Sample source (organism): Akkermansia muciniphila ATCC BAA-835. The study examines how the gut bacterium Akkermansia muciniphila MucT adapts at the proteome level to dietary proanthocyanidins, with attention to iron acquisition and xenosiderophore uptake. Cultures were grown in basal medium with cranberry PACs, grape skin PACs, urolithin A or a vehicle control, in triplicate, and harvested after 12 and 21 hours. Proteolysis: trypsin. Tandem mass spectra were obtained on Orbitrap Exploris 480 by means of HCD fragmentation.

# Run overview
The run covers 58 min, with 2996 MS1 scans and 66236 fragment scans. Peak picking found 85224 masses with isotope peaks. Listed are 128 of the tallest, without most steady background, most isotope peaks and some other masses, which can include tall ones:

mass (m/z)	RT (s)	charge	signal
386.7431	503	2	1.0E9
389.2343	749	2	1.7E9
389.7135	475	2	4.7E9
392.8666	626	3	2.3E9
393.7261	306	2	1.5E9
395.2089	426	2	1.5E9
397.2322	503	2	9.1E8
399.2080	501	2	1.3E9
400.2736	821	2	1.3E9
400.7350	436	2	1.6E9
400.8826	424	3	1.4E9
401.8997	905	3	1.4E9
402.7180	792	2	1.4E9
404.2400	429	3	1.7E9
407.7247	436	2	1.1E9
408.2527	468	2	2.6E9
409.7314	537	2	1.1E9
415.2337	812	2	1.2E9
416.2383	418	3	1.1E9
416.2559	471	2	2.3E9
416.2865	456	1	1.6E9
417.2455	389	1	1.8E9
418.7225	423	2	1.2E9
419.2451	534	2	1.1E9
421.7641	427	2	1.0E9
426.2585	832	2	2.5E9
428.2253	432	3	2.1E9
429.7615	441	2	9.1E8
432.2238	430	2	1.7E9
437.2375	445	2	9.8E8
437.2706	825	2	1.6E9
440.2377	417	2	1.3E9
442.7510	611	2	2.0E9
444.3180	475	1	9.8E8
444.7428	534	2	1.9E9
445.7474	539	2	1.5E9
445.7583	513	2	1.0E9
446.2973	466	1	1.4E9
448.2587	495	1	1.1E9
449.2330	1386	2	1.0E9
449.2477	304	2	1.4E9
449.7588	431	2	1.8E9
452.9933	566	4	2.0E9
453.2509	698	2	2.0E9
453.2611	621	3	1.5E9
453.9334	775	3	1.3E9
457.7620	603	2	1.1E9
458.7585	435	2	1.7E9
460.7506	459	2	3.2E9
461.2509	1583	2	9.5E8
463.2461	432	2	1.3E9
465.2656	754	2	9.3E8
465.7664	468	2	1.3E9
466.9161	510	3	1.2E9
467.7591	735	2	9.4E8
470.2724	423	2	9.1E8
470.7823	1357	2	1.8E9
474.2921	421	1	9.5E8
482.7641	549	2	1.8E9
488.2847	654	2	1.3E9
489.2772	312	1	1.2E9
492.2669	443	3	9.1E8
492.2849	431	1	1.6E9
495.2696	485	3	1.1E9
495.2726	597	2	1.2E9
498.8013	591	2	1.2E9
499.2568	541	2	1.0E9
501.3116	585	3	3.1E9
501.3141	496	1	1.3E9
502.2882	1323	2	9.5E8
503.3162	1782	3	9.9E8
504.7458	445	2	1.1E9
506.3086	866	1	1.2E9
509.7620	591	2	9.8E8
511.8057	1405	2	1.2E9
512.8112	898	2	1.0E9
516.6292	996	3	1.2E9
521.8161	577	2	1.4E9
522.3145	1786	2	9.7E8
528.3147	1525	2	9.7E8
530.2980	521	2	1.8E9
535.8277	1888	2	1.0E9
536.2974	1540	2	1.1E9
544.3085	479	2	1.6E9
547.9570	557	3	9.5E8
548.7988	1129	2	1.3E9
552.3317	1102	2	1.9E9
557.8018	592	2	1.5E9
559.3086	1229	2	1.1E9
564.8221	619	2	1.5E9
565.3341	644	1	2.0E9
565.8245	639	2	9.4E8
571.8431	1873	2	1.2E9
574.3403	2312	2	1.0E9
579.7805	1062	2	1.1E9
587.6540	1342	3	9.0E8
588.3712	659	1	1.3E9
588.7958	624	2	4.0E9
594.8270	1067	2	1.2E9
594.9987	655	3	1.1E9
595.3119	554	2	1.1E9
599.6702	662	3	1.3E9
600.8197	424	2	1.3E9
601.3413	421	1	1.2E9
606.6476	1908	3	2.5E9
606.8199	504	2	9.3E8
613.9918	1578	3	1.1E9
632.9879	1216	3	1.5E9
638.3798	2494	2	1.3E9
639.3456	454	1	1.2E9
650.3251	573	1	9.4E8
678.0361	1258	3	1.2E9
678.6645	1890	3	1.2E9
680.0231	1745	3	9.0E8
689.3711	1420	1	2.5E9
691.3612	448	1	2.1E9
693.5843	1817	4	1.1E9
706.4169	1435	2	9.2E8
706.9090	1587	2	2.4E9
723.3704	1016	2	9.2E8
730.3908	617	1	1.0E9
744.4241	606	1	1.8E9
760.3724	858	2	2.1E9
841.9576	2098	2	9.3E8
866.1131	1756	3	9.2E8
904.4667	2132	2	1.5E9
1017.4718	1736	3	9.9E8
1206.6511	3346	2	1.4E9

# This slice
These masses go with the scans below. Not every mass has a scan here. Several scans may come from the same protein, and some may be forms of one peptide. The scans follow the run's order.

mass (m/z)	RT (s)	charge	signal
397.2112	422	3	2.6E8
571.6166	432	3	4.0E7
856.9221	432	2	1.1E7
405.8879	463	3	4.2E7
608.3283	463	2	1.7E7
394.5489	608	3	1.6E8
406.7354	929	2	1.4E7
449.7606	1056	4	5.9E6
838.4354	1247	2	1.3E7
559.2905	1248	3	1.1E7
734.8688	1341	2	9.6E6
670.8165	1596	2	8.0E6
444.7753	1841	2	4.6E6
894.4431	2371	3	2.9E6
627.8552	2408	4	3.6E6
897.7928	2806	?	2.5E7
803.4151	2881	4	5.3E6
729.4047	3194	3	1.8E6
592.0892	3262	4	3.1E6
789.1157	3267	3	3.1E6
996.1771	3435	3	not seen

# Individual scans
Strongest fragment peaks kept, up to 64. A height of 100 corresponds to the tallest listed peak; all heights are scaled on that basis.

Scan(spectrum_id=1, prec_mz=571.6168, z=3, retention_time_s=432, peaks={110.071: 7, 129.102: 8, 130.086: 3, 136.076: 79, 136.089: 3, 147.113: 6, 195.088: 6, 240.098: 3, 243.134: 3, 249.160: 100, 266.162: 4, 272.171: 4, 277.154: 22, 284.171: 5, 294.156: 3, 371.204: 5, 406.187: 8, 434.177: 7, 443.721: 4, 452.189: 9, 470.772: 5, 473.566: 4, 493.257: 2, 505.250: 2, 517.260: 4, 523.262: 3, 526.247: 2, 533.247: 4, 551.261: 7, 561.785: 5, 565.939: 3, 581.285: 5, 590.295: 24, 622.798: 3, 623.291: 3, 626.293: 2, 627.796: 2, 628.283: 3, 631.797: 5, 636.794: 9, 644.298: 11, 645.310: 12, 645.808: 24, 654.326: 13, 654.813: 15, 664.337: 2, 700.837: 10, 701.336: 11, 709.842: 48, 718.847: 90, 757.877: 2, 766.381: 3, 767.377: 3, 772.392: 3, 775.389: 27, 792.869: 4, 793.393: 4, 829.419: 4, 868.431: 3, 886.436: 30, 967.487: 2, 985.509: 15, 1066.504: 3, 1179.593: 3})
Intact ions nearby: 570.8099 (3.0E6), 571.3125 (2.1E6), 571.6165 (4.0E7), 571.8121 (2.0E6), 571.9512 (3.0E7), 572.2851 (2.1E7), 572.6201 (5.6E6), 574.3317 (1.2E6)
Ion assignments: 110.071: Imm-H; 129.102: y1-H2O; 130.086: y1-NH3; 136.076: Imm-Y; 147.113: y1; 195.088: int(GH); 243.134: int(IE); 249.160: a2; 266.162: y2-H2O; 277.154: b2; 284.171: y2; 294.156: int(GHV); 371.204: y3; 443.721: y9++; 452.189: int(EQGH); 493.257: y10++; 517.260: y15+++; 561.785: y11++; 565.939: precursor-NH3+++; 581.285: y12-H2O++; 590.295: y12++; 626.293: y6-H2O; 644.298: y6; 645.808: y13-NH3++; 654.326: y13++; 709.842: y14-H2O++; 718.847: y14++; 766.381: y15-H2O++; 772.392: y7; 775.389: y15++; 829.419: y8; 868.431: y9-H2O; 886.436: y9; 967.487: y10-H2O; 985.509: y10; 1179.593: y12
Assignment: YIEQGHVGGKGSESHK
Estimated probability: 0.99

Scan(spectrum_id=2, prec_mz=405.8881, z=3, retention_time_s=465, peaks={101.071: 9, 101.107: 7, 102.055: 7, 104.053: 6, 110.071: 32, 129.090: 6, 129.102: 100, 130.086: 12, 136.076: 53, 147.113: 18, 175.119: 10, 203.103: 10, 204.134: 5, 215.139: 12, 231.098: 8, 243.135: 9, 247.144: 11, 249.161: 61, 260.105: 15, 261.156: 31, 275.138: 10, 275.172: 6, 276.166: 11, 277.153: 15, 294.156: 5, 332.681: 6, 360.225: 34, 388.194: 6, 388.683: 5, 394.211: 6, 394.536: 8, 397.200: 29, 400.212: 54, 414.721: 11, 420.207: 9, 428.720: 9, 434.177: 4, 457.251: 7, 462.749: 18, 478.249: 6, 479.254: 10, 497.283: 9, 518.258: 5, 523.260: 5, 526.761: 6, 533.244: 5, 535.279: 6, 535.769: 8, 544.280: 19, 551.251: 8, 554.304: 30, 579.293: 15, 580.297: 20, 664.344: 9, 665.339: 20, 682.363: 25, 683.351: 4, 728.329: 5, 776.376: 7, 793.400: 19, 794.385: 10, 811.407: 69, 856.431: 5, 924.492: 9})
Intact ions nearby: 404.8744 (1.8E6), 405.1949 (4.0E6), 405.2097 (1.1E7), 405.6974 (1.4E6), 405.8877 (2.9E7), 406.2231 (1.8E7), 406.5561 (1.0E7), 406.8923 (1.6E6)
Ion assignments: 101.071: Imm-Q; 101.107: a1; 102.055: Imm-E; 110.071: Imm-H; 129.102: y1-H2O; 130.086: y1-NH3; 136.076: Imm-Y; 147.113: y1; 204.134: y2; 215.139: int(IE-CO); 243.135: int(IE); 249.161: int(YI-CO); 261.156: y3; 275.138: b2-NH3; 277.153: int(YI); 294.156: int(GHV); 360.225: y4; 397.200: y8-H2O++; 400.212: precursor-NH3+++; 420.207: b7-NH3++; 428.720: b7++; 462.749: y9++; 478.249: b8++; 497.283: y5; 526.761: b10-NH3++; 535.279: b10++; 535.769: y10-NH3++; 544.280: y10++; 554.304: y6; 665.339: y7-NH3; 682.363: y7; 793.400: y8-H2O; 794.385: y8-NH3; 811.407: y8; 856.431: b7; 924.492: y9
Assignment: KYIEQGHVGGK
Estimated probability: 0.99

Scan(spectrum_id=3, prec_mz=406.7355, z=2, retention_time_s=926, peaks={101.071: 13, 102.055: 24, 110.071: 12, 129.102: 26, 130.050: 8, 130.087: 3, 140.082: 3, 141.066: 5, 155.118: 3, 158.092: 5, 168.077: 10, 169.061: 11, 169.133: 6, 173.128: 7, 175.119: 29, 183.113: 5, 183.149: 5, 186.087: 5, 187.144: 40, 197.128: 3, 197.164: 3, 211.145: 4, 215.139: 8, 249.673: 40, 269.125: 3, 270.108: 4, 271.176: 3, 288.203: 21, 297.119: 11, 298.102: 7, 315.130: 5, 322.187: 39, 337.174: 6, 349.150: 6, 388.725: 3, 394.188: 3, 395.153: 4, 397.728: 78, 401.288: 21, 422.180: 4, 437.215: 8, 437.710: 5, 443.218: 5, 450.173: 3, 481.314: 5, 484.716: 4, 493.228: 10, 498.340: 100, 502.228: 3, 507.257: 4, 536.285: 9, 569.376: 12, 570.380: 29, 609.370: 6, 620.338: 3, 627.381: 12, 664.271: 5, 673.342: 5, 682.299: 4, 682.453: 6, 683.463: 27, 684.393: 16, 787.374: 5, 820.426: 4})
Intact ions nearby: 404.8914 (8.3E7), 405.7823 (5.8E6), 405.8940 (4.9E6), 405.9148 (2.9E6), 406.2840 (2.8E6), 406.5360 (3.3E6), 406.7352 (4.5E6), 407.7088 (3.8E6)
Ion assignments: 101.071: a1; 102.055: Imm-E; 158.092: a2; 168.077: b2-H2O; 169.061: b2-NH3; 175.119: y1; 183.149: int(PL-CO); 186.087: b2; 211.145: int(PL); 249.673: y4++; 271.176: y2-NH3; 288.203: y2; 297.119: b3-H2O; 298.102: b3-NH3; 315.130: b3; 395.153: b4-NH3; 397.728: precursor-H2O++; 401.288: y3; 481.314: y4-NH3; 498.340: y4; 507.257: b5-H2O; 609.370: y5-H2O; 620.338: b6-H2O; 627.381: y5
Assignment: QGEPLLR
Estimated probability: 0.99

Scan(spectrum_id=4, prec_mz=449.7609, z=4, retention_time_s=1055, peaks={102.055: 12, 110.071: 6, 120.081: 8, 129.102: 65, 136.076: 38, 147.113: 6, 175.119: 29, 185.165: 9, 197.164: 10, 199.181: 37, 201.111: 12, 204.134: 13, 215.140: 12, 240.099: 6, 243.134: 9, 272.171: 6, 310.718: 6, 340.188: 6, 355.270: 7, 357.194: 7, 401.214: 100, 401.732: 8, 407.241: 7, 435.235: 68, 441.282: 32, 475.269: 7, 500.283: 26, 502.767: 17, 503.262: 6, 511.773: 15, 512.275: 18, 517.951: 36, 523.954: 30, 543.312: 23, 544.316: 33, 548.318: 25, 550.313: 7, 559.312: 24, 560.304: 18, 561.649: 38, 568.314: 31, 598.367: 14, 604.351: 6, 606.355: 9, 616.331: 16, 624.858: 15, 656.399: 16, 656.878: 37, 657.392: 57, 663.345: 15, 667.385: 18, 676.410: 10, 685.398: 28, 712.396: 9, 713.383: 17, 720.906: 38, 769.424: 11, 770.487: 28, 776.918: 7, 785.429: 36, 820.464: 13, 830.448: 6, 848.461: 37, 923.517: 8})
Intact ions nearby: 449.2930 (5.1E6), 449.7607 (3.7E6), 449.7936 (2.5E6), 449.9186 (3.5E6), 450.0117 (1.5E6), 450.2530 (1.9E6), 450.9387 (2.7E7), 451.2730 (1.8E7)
Ion assignments: 102.055: Imm-E; 110.071: Imm-H; 136.076: Imm-Y; 175.119: y1; 199.181: a2; 407.241: y6++; 435.235: y3; 500.283: int(TLRE); 523.954: y12+++; 548.318: y4; 561.649: y13+++; 606.355: y9++; 624.858: b10++; 656.878: y10++; 676.410: y5; 712.396: y11-NH3++; 720.906: y11++; 776.918: y12-NH3++; 785.429: y12++
Assignment: IIEQTLREHKIPYR
Estimated probability: 0.99

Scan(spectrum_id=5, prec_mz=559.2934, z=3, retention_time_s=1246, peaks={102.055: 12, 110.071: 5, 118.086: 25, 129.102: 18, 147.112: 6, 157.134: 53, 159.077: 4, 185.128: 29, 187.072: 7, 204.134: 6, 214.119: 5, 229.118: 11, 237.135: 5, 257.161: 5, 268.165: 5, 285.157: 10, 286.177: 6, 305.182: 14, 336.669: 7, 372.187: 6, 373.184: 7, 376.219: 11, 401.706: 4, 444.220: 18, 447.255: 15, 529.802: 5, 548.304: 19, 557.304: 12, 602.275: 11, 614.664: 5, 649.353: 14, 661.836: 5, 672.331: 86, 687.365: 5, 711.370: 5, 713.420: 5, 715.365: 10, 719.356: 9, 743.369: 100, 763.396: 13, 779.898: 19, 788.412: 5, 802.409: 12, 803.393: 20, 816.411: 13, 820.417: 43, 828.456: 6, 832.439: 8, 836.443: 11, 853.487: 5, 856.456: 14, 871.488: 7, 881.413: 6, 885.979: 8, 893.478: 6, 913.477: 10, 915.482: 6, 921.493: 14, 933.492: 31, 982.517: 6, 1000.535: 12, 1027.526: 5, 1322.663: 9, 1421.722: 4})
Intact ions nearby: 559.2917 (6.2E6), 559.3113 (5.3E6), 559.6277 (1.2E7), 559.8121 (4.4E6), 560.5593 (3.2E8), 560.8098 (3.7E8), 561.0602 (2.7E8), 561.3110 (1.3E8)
Ion assignments: 129.102: y1-H2O; 147.112: y1; 159.077: int(TG); 187.072: int(DA); 204.134: y2; 229.118: int(LD); 285.157: int(LGN); 305.182: y3; 336.669: b6++; 372.187: b7++; 373.184: b3; 376.219: y4; 401.706: y9-H2O++; 444.220: b4; 447.255: y5; 548.304: y6; 557.304: b5; 649.353: y7; 672.331: b6; 743.369: b7; 763.396: y8; 802.409: y9-H2O; 803.393: y9-NH3; 820.417: y9; 828.456: a8; 856.456: b8; 913.477: b9; 915.482: y10-H2O; 933.492: y10; 1027.526: b10
Assignment: RTDALDALGNTTAATGK
Estimated probability: 0.99
Likely also present: ALTIKGETGEV (2+, m/z 559.31): 118.086: y1; 185.128: b2; 286.177: b3; 713.420: b7; 719.356: y7; 832.439: y8; 871.488: b9; 1000.535: b10

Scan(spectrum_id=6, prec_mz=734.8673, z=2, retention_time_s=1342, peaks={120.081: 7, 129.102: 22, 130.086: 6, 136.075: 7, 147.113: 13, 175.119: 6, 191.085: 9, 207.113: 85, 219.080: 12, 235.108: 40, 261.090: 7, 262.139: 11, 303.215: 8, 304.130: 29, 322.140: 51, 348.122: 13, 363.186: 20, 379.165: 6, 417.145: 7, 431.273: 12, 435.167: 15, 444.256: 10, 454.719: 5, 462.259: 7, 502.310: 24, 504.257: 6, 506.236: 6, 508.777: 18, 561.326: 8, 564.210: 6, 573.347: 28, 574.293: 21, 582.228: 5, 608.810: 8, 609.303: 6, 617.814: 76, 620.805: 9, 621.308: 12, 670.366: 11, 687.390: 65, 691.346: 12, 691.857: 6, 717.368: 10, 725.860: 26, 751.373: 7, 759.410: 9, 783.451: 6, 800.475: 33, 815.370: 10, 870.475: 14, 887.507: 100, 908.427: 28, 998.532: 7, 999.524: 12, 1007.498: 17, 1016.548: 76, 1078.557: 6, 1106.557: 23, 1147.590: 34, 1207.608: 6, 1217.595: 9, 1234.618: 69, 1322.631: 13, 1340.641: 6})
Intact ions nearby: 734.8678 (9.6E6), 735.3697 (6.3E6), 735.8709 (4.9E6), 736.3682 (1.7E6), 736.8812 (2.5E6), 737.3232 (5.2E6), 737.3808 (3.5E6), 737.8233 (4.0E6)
Ion assignments: 120.081: Imm-F; 129.102: y1-H2O; 130.086: y1-NH3; 147.113: y1; 191.085: int(SM-CO); 207.113: a2; 219.080: int(SM); 235.108: b2; 261.090: int(ME); 303.215: y2; 304.130: b3-H2O; 322.140: b3; 348.122: int(SME); 431.273: y3; 435.167: b4-H2O; 444.256: y8++; 502.310: y4; 508.777: y9++; 564.210: b5-H2O; 573.347: y5; 574.293: y10++; 582.228: b5; 608.810: y11-H2O++; 609.303: y11-NH3++; 617.814: y11++; 670.366: y6-NH3; 687.390: y6; 691.346: y12++; 725.860: precursor-H2O++; 783.451: y7-NH3; 800.475: y7; 870.475: y8-NH3; 887.507: y8; 998.532: y9-H2O; 999.524: y9-NH3; 1016.548: y9; 1147.590: y10; 1217.595: y11-NH3; 1234.618: y11
Assignment: SFSMESLNAAQRK
Estimated probability: 0.99
Likely also present: RFPGYATDVVTDK (2+, m/z 734.87): 262.139: y2; 363.186: y3; 462.259: y4; 561.326: y5; 908.427: b8; 1007.498: b9; 1106.557: b10; 1207.608: b11; 1322.631: b12

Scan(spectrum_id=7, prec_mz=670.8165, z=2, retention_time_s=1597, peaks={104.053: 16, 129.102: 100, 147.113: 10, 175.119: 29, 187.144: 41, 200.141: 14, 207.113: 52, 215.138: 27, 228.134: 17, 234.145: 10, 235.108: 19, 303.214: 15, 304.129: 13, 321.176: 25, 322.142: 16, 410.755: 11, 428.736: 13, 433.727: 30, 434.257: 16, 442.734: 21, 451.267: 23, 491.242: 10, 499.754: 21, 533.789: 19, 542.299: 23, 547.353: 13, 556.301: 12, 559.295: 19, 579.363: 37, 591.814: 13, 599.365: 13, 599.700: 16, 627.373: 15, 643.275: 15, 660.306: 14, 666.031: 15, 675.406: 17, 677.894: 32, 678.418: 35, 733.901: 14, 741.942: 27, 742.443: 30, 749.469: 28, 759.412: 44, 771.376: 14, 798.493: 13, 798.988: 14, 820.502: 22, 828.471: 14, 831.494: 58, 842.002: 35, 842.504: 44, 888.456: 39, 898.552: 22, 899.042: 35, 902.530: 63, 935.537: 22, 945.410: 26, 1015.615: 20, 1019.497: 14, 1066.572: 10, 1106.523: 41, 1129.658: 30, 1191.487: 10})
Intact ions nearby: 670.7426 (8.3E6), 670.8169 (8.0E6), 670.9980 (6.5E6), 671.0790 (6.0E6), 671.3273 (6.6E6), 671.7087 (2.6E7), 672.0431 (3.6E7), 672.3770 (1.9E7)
Relative to scan 6, the neutral mass is about 128.10 Da lighter. The peaks in common include scan 6's b2 and b3. Moved by the same mass: that scan's y2 to 175.119 (y1 here), y6 to 559.295 (y5 here), y8 to 759.412 (y7 here), y9 to 888.456 (y8 here), y10 to 1019.497 (y9 here).
Ion assignments: 104.053: Imm-M; 175.119: y1; 207.113: a2; 235.108: b2; 304.129: b3-H2O; 322.142: b3; 559.295: y5; 759.412: y7; 888.456: y8; 1019.497: y9; 1106.523: y10
Assignment: SFSMESLNAAQR
Estimated probability: 0.99
Likely also present: GGDKGNNKLNLAGVQLLSSK (3+, m/z 671.71): 147.113: y1; 234.145: y2; 321.176: y3; 675.406: y6; 771.376: b8; 831.494: y8; 902.530: y9; 1015.615: y10; 1129.658: y11

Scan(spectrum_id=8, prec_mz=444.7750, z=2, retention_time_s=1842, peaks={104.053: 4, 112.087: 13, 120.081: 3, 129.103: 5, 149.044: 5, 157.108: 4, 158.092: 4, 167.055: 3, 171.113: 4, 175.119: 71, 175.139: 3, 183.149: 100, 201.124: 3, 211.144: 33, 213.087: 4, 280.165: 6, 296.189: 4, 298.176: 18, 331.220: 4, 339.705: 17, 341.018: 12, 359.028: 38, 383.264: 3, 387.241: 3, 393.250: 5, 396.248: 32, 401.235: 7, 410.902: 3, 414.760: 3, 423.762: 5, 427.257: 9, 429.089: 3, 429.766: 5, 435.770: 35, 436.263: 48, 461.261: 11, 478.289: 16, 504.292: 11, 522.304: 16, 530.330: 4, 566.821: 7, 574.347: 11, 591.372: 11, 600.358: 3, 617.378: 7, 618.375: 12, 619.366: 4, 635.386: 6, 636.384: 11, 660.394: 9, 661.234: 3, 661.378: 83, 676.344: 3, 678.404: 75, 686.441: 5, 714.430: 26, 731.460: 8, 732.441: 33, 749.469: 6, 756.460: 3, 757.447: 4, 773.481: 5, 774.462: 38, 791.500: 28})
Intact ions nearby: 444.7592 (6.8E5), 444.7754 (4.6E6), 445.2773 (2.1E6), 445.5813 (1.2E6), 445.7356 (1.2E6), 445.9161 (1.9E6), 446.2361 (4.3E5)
Ion assignments: none
Assignment: unidentified

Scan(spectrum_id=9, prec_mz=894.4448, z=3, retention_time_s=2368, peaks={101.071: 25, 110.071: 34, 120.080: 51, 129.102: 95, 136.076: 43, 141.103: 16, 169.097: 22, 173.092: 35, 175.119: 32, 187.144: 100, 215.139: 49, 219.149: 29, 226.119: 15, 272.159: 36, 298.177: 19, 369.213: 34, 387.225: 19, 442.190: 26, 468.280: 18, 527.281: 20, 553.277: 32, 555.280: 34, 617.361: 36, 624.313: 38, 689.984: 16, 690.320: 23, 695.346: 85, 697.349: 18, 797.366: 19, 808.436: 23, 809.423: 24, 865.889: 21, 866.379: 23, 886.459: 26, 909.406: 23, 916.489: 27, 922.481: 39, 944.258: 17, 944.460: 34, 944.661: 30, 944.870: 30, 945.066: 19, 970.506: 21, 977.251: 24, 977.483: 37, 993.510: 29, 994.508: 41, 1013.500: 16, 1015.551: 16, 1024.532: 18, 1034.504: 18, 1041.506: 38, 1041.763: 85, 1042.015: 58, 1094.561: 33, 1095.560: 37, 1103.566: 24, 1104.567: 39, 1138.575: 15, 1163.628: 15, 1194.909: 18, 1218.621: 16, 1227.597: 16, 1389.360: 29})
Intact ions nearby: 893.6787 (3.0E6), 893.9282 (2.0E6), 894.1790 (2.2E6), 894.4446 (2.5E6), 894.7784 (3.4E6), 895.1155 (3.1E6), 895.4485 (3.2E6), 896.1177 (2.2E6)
Ion assignments: 101.071: Imm-Q; 136.076: Imm-Y; 175.119: y1; 553.277: y4; 624.313: y5; 695.346: y6; 808.436: y7; 922.481: y8; 993.510: y9; 1094.561: y10; 1095.560: y10 13C; 1227.597: b12-H2O
Assignment: MKNSGLGLDSIEDNLTANIAASYQR
Estimated probability: 0.90

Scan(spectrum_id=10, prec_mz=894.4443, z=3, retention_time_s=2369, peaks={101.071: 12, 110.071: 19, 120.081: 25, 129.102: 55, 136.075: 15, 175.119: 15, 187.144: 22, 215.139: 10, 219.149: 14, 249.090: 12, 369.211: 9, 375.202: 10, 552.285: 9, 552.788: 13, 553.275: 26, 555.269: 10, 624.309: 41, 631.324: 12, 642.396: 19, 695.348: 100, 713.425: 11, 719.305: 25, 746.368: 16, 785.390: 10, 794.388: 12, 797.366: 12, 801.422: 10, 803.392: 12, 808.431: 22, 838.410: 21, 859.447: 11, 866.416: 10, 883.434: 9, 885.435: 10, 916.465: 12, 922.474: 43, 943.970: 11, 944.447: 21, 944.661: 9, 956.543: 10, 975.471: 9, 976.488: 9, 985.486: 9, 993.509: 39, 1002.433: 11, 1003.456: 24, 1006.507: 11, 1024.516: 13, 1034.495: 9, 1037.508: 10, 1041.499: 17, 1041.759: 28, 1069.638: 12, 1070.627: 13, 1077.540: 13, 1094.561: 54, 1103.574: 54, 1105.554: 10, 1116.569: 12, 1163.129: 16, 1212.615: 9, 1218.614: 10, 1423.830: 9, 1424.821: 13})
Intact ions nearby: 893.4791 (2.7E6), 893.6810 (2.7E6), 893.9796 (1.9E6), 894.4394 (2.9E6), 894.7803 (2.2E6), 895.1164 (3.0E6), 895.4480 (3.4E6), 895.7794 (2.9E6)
Same precursor as scan 9 and at about the same time. The peaks in common include that scan's y1, y4, y5, y6, y7, y8, y9 and y10.
Ion assignments: 101.071: Imm-Q; 136.075: Imm-Y; 175.119: y1; 553.275: y4; 624.309: y5; 631.324: b6; 695.348: y6; 785.390: b15-H2O++; 794.388: b15++; 801.422: b8; 808.431: y7; 883.434: y16++; 916.465: b9; 922.474: y8; 976.488: y9-NH3; 985.486: b10-H2O; 993.509: y9; 1077.540: y10-NH3; 1094.561: y10; 1116.569: b11
Assignment: MKNSGLGLDSIEDNLTANIAASYQR
Estimated probability: 0.98

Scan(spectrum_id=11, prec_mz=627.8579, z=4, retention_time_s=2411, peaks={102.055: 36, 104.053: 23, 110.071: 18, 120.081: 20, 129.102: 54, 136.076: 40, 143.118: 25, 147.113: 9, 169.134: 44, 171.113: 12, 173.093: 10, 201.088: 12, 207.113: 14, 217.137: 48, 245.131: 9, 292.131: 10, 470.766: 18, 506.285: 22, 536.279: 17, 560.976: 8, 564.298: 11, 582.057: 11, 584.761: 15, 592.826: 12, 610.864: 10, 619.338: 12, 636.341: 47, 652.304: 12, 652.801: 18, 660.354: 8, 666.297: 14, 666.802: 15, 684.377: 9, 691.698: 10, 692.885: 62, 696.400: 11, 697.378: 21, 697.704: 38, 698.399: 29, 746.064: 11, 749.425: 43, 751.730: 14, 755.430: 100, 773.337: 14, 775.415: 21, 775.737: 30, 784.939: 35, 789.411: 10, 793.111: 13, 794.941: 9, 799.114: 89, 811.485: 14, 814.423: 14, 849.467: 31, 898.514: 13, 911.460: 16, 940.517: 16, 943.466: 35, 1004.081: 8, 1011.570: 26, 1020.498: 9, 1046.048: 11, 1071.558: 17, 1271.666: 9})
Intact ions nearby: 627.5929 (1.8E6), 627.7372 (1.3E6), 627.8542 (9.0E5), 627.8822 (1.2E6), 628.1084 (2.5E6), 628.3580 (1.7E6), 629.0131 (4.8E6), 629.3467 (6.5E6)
Ion assignments: 102.055: Imm-E; 104.053: Imm-M; 120.081: Imm-F; 129.102: y1-H2O; 136.076: Imm-Y; 147.113: y1; 173.093: int(EA-CO); 201.088: int(EA); 217.137: a2; 245.131: b2; 470.766: b8++; 506.285: b9++; 536.279: y8++; 592.826: y9++; 610.864: b11-NH3++; 636.341: y10++; 684.377: y11-NH3++; 692.885: y11++; 698.399: b6; 749.425: y12++; 755.430: y19+++; 784.939: y13++; 799.114: y20+++; 811.485: b7; 814.423: y6; 849.467: y14++; 940.517: b8; 943.466: y7; 1004.081: y17++; 1011.570: b9; 1071.558: y8; 1271.666: y10
Assignment: LMTRPVLEALLSLKEYNRFSK
Estimated probability: 0.99

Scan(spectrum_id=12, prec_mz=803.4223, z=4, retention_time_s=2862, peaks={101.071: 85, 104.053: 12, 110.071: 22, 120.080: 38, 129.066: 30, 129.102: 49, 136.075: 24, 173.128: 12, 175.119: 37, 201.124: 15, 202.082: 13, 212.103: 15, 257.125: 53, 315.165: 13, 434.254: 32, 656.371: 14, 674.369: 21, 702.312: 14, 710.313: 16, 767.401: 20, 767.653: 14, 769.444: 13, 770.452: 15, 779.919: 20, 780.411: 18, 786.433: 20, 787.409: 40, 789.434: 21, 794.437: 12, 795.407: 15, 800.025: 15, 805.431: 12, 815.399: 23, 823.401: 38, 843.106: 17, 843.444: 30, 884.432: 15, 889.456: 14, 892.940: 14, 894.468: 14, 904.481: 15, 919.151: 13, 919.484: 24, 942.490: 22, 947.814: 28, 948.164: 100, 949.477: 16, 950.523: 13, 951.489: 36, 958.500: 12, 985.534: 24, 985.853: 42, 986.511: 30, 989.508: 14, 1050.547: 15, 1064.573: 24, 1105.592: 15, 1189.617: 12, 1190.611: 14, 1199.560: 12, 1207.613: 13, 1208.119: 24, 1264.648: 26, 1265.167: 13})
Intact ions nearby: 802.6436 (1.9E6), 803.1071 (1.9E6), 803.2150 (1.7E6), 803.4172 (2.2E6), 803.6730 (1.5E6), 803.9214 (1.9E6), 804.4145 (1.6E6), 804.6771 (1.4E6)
Ion assignments: 101.071: a2; 120.080: Imm-F; 129.066: b2; 136.075: Imm-Y; 175.119: y1; 257.125: b3; 315.165: int(ISN); 674.369: y11++; 710.313: y5; 779.919: y13++; 823.401: y6; 843.106: y20+++; 843.444: y20+++ 13C; 947.814: y23+++; 951.489: y7; 958.500: b25+++; 1064.573: y8; 1207.613: y19++; 1208.119: y19++ 13C
Assignment: GAQISNILEFERFFPNPSVIKLEENYR
Estimated probability: 0.99

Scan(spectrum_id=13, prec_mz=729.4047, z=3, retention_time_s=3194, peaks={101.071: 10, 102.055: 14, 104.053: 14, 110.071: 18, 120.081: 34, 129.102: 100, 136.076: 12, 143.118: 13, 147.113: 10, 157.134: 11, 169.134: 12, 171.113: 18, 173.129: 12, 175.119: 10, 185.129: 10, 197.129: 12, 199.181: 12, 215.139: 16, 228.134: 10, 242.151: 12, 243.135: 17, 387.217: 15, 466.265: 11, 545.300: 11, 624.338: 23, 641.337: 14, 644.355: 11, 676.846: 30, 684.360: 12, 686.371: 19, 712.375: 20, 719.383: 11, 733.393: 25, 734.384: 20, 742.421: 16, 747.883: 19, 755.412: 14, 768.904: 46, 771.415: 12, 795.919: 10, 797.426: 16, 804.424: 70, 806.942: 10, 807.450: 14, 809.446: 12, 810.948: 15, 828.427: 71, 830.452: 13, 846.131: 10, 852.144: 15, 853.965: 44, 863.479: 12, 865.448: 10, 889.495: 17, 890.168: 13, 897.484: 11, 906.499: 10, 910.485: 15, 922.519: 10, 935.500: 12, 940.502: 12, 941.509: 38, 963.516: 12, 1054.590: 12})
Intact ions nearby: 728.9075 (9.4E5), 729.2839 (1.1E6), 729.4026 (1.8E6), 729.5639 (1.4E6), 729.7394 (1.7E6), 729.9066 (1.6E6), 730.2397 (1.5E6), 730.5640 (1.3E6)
Ion assignments: none
Assignment: unknown

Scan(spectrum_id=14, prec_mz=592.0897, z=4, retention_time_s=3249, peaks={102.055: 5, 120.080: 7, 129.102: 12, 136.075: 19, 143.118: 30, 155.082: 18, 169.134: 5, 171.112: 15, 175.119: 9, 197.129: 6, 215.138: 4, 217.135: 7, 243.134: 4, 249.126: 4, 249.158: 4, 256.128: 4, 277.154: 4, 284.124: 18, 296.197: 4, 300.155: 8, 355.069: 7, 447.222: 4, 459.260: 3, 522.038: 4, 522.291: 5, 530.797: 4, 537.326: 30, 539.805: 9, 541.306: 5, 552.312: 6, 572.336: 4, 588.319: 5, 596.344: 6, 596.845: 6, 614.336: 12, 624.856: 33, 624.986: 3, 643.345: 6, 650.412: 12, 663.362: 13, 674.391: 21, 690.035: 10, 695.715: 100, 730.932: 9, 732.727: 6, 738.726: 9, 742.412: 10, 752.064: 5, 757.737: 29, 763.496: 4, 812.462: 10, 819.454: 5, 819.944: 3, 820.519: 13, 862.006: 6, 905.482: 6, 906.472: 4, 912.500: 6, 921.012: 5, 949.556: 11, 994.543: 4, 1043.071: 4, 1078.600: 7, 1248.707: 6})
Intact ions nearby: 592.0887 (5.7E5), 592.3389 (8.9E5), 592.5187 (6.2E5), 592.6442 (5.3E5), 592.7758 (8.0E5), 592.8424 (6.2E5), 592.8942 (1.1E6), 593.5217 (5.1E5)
Ion assignments: 102.055: Imm-E; 120.080: Imm-F; 136.075: Imm-Y; 143.118: a2; 169.134: int(PV-CO); 171.112: b2; 175.119: y1; 197.129: int(PV); 215.138: int(LE-CO); 243.134: int(LE); 249.158: int(YL-CO); 277.154: int(YL); 296.197: int(PVV); 300.155: b3; 447.222: b4; 459.260: int(PVVY); 530.797: y9-H2O++; 537.326: y4; 539.805: y9++; 596.344: y10++; 596.845: y10++ 13C; 624.856: y11++; 643.345: b6; 650.412: y5; 674.391: y12++; 730.932: y13++; 742.412: b7; 763.496: y6; 812.462: y14++; 820.519: y7; 862.006: y15++; 905.482: b8; 949.556: y8; 1078.600: y9; 1248.707: y11
Assignment: GLEFPVVYLVGLEEGILPHKR
Estimated probability: 0.99

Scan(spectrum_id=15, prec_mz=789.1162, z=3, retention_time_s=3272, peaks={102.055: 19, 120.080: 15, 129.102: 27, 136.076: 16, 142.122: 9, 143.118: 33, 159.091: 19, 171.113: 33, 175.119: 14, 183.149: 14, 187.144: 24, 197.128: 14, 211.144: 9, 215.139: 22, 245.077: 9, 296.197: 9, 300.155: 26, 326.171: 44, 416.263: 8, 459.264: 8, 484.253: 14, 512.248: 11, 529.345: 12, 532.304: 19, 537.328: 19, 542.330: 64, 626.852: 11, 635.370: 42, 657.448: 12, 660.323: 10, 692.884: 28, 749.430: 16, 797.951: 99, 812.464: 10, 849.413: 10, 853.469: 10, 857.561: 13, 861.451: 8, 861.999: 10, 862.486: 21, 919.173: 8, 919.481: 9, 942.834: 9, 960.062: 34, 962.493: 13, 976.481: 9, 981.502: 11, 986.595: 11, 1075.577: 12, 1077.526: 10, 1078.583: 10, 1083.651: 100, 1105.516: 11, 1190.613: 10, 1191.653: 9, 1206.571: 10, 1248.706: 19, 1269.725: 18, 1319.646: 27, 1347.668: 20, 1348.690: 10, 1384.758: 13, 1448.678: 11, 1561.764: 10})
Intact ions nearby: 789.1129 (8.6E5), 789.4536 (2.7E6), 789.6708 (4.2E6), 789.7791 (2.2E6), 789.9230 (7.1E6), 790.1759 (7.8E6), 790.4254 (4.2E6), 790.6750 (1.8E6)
Same neutral mass as scan 14, at another charge and at about the same time. Shared peaks include scan 14's b2, b3, y1, y4, y11, y14++ and y15++.
Ion assignments: 102.055: Imm-E; 120.080: Imm-F; 136.076: Imm-Y; 143.118: a2; 171.113: b2; 175.119: y1; 296.197: int(PVV); 300.155: b3; 537.328: y4; 812.464: y14++; 861.999: y15++; 960.062: y17++; 1248.706: y11; 1269.725: b12-H2O
Assignment: GLEFPVVYLVGLEEGILPHKR
Estimated probability: 0.90
Likely also present: ITDYAERLIDELEPLDWPESIKLLQR (4+, m/z 789.67): 215.139: b2; 416.263: y3; 529.345: y4; 849.413: b7; 857.561: y7; 962.493: b8; 986.595: y8; 1075.577: b9; 1083.651: y9; 1190.613: b10; 1319.646: b11; 1384.758: y11

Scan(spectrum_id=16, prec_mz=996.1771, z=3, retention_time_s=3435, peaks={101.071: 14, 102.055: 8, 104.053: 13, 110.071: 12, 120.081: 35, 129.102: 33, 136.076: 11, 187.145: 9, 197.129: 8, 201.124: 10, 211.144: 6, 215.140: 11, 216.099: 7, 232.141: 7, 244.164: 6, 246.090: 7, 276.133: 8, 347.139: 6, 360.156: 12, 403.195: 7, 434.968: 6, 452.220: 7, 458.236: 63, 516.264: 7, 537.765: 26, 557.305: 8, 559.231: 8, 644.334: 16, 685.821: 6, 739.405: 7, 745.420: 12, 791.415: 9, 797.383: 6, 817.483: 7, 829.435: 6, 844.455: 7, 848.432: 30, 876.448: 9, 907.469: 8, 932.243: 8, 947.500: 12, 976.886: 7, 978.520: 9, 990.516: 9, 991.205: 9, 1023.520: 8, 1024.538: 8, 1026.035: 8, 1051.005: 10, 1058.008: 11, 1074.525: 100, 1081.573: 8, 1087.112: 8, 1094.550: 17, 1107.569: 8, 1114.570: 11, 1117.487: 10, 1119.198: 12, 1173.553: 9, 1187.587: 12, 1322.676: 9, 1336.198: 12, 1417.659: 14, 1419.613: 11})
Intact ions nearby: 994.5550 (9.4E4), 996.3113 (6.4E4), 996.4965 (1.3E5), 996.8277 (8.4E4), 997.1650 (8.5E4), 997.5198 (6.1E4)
Ion assignments: none
Assignment: not identified
Seems to contain ions of: FAGKIEVDYAFQSLDDLPEGFSVPEGR (3+, m/z 996.15): 232.141: y2; 276.133: b3; 458.236: y4; 557.305: y5; 644.334: y6; 745.420: b7; 848.432: y8; 1023.520: b9; 1074.525: y10; 1094.550: b10; 1417.659: y13

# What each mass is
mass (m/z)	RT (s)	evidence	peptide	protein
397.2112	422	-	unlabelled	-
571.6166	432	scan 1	YIEQGHVGGKGSESHK	hppA
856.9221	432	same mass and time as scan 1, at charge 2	YIEQGHVGGKGSESHK	hppA
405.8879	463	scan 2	KYIEQGHVGGK	hppA
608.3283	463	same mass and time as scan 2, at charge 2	KYIEQGHVGGK	hppA
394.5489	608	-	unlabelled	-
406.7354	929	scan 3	QGEPLLR	Glycosyl transferase family 2 (B2ULL5)
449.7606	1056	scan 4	IIEQTLREHKIPYR	DNA 3'-5' helicase (B2UQR8)
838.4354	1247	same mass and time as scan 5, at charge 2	RTDALDALGNTTAATGK	hppA
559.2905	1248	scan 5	RTDALDALGNTTAATGK	hppA
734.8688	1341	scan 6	SFSMESLNAAQRK	DNA 3'-5' helicase (B2UQR8)
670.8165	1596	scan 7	SFSMESLNAAQR	DNA 3'-5' helicase (B2UQR8)
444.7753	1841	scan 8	unlabelled	-
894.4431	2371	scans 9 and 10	MKNSGLGLDSIEDNLTANIAASYQR	DNA 3'-5' helicase (B2UQR8)
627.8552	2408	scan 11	LMTRPVLEALLSLKEYNRFSK	Glycosyl transferase family 2 (B2ULL5)
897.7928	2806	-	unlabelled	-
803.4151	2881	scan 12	GAQISNILEFERFFPNPSVIKLEENYR	DNA 3'-5' helicase (B2UQR8)
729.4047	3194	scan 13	unlabelled	-
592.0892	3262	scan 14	GLEFPVVYLVGLEEGILPHKR	DNA 3'-5' helicase (B2UQR8)
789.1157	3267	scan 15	GLEFPVVYLVGLEEGILPHKR	DNA 3'-5' helicase (B2UQR8)
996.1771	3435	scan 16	unlabelled	-

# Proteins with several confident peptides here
- Scans 1, 2 and 5: 3 peptides of Putative K(+)-stimulated pyrophosphate-energized sodium pump (hppA, B2ULG2). These scans cover residues 474-490 and 682-698 of its 742 residues.
- Scans 3 and 11: 2 peptides of Glycosyl transferase family 2 (Amuc_1582, B2ULL5). These scans cover residues 128-134 and 162-182 of its 314 residues.
- Scans 4, 6, 7, 9, 10, 12, 14 and 15: 6 peptides of DNA 3'-5' helicase (Amuc_0971, B2UQR8). These scans cover residues 4-16, 149-173, 252-278, 357-370 and 559-579 of its 668 residues.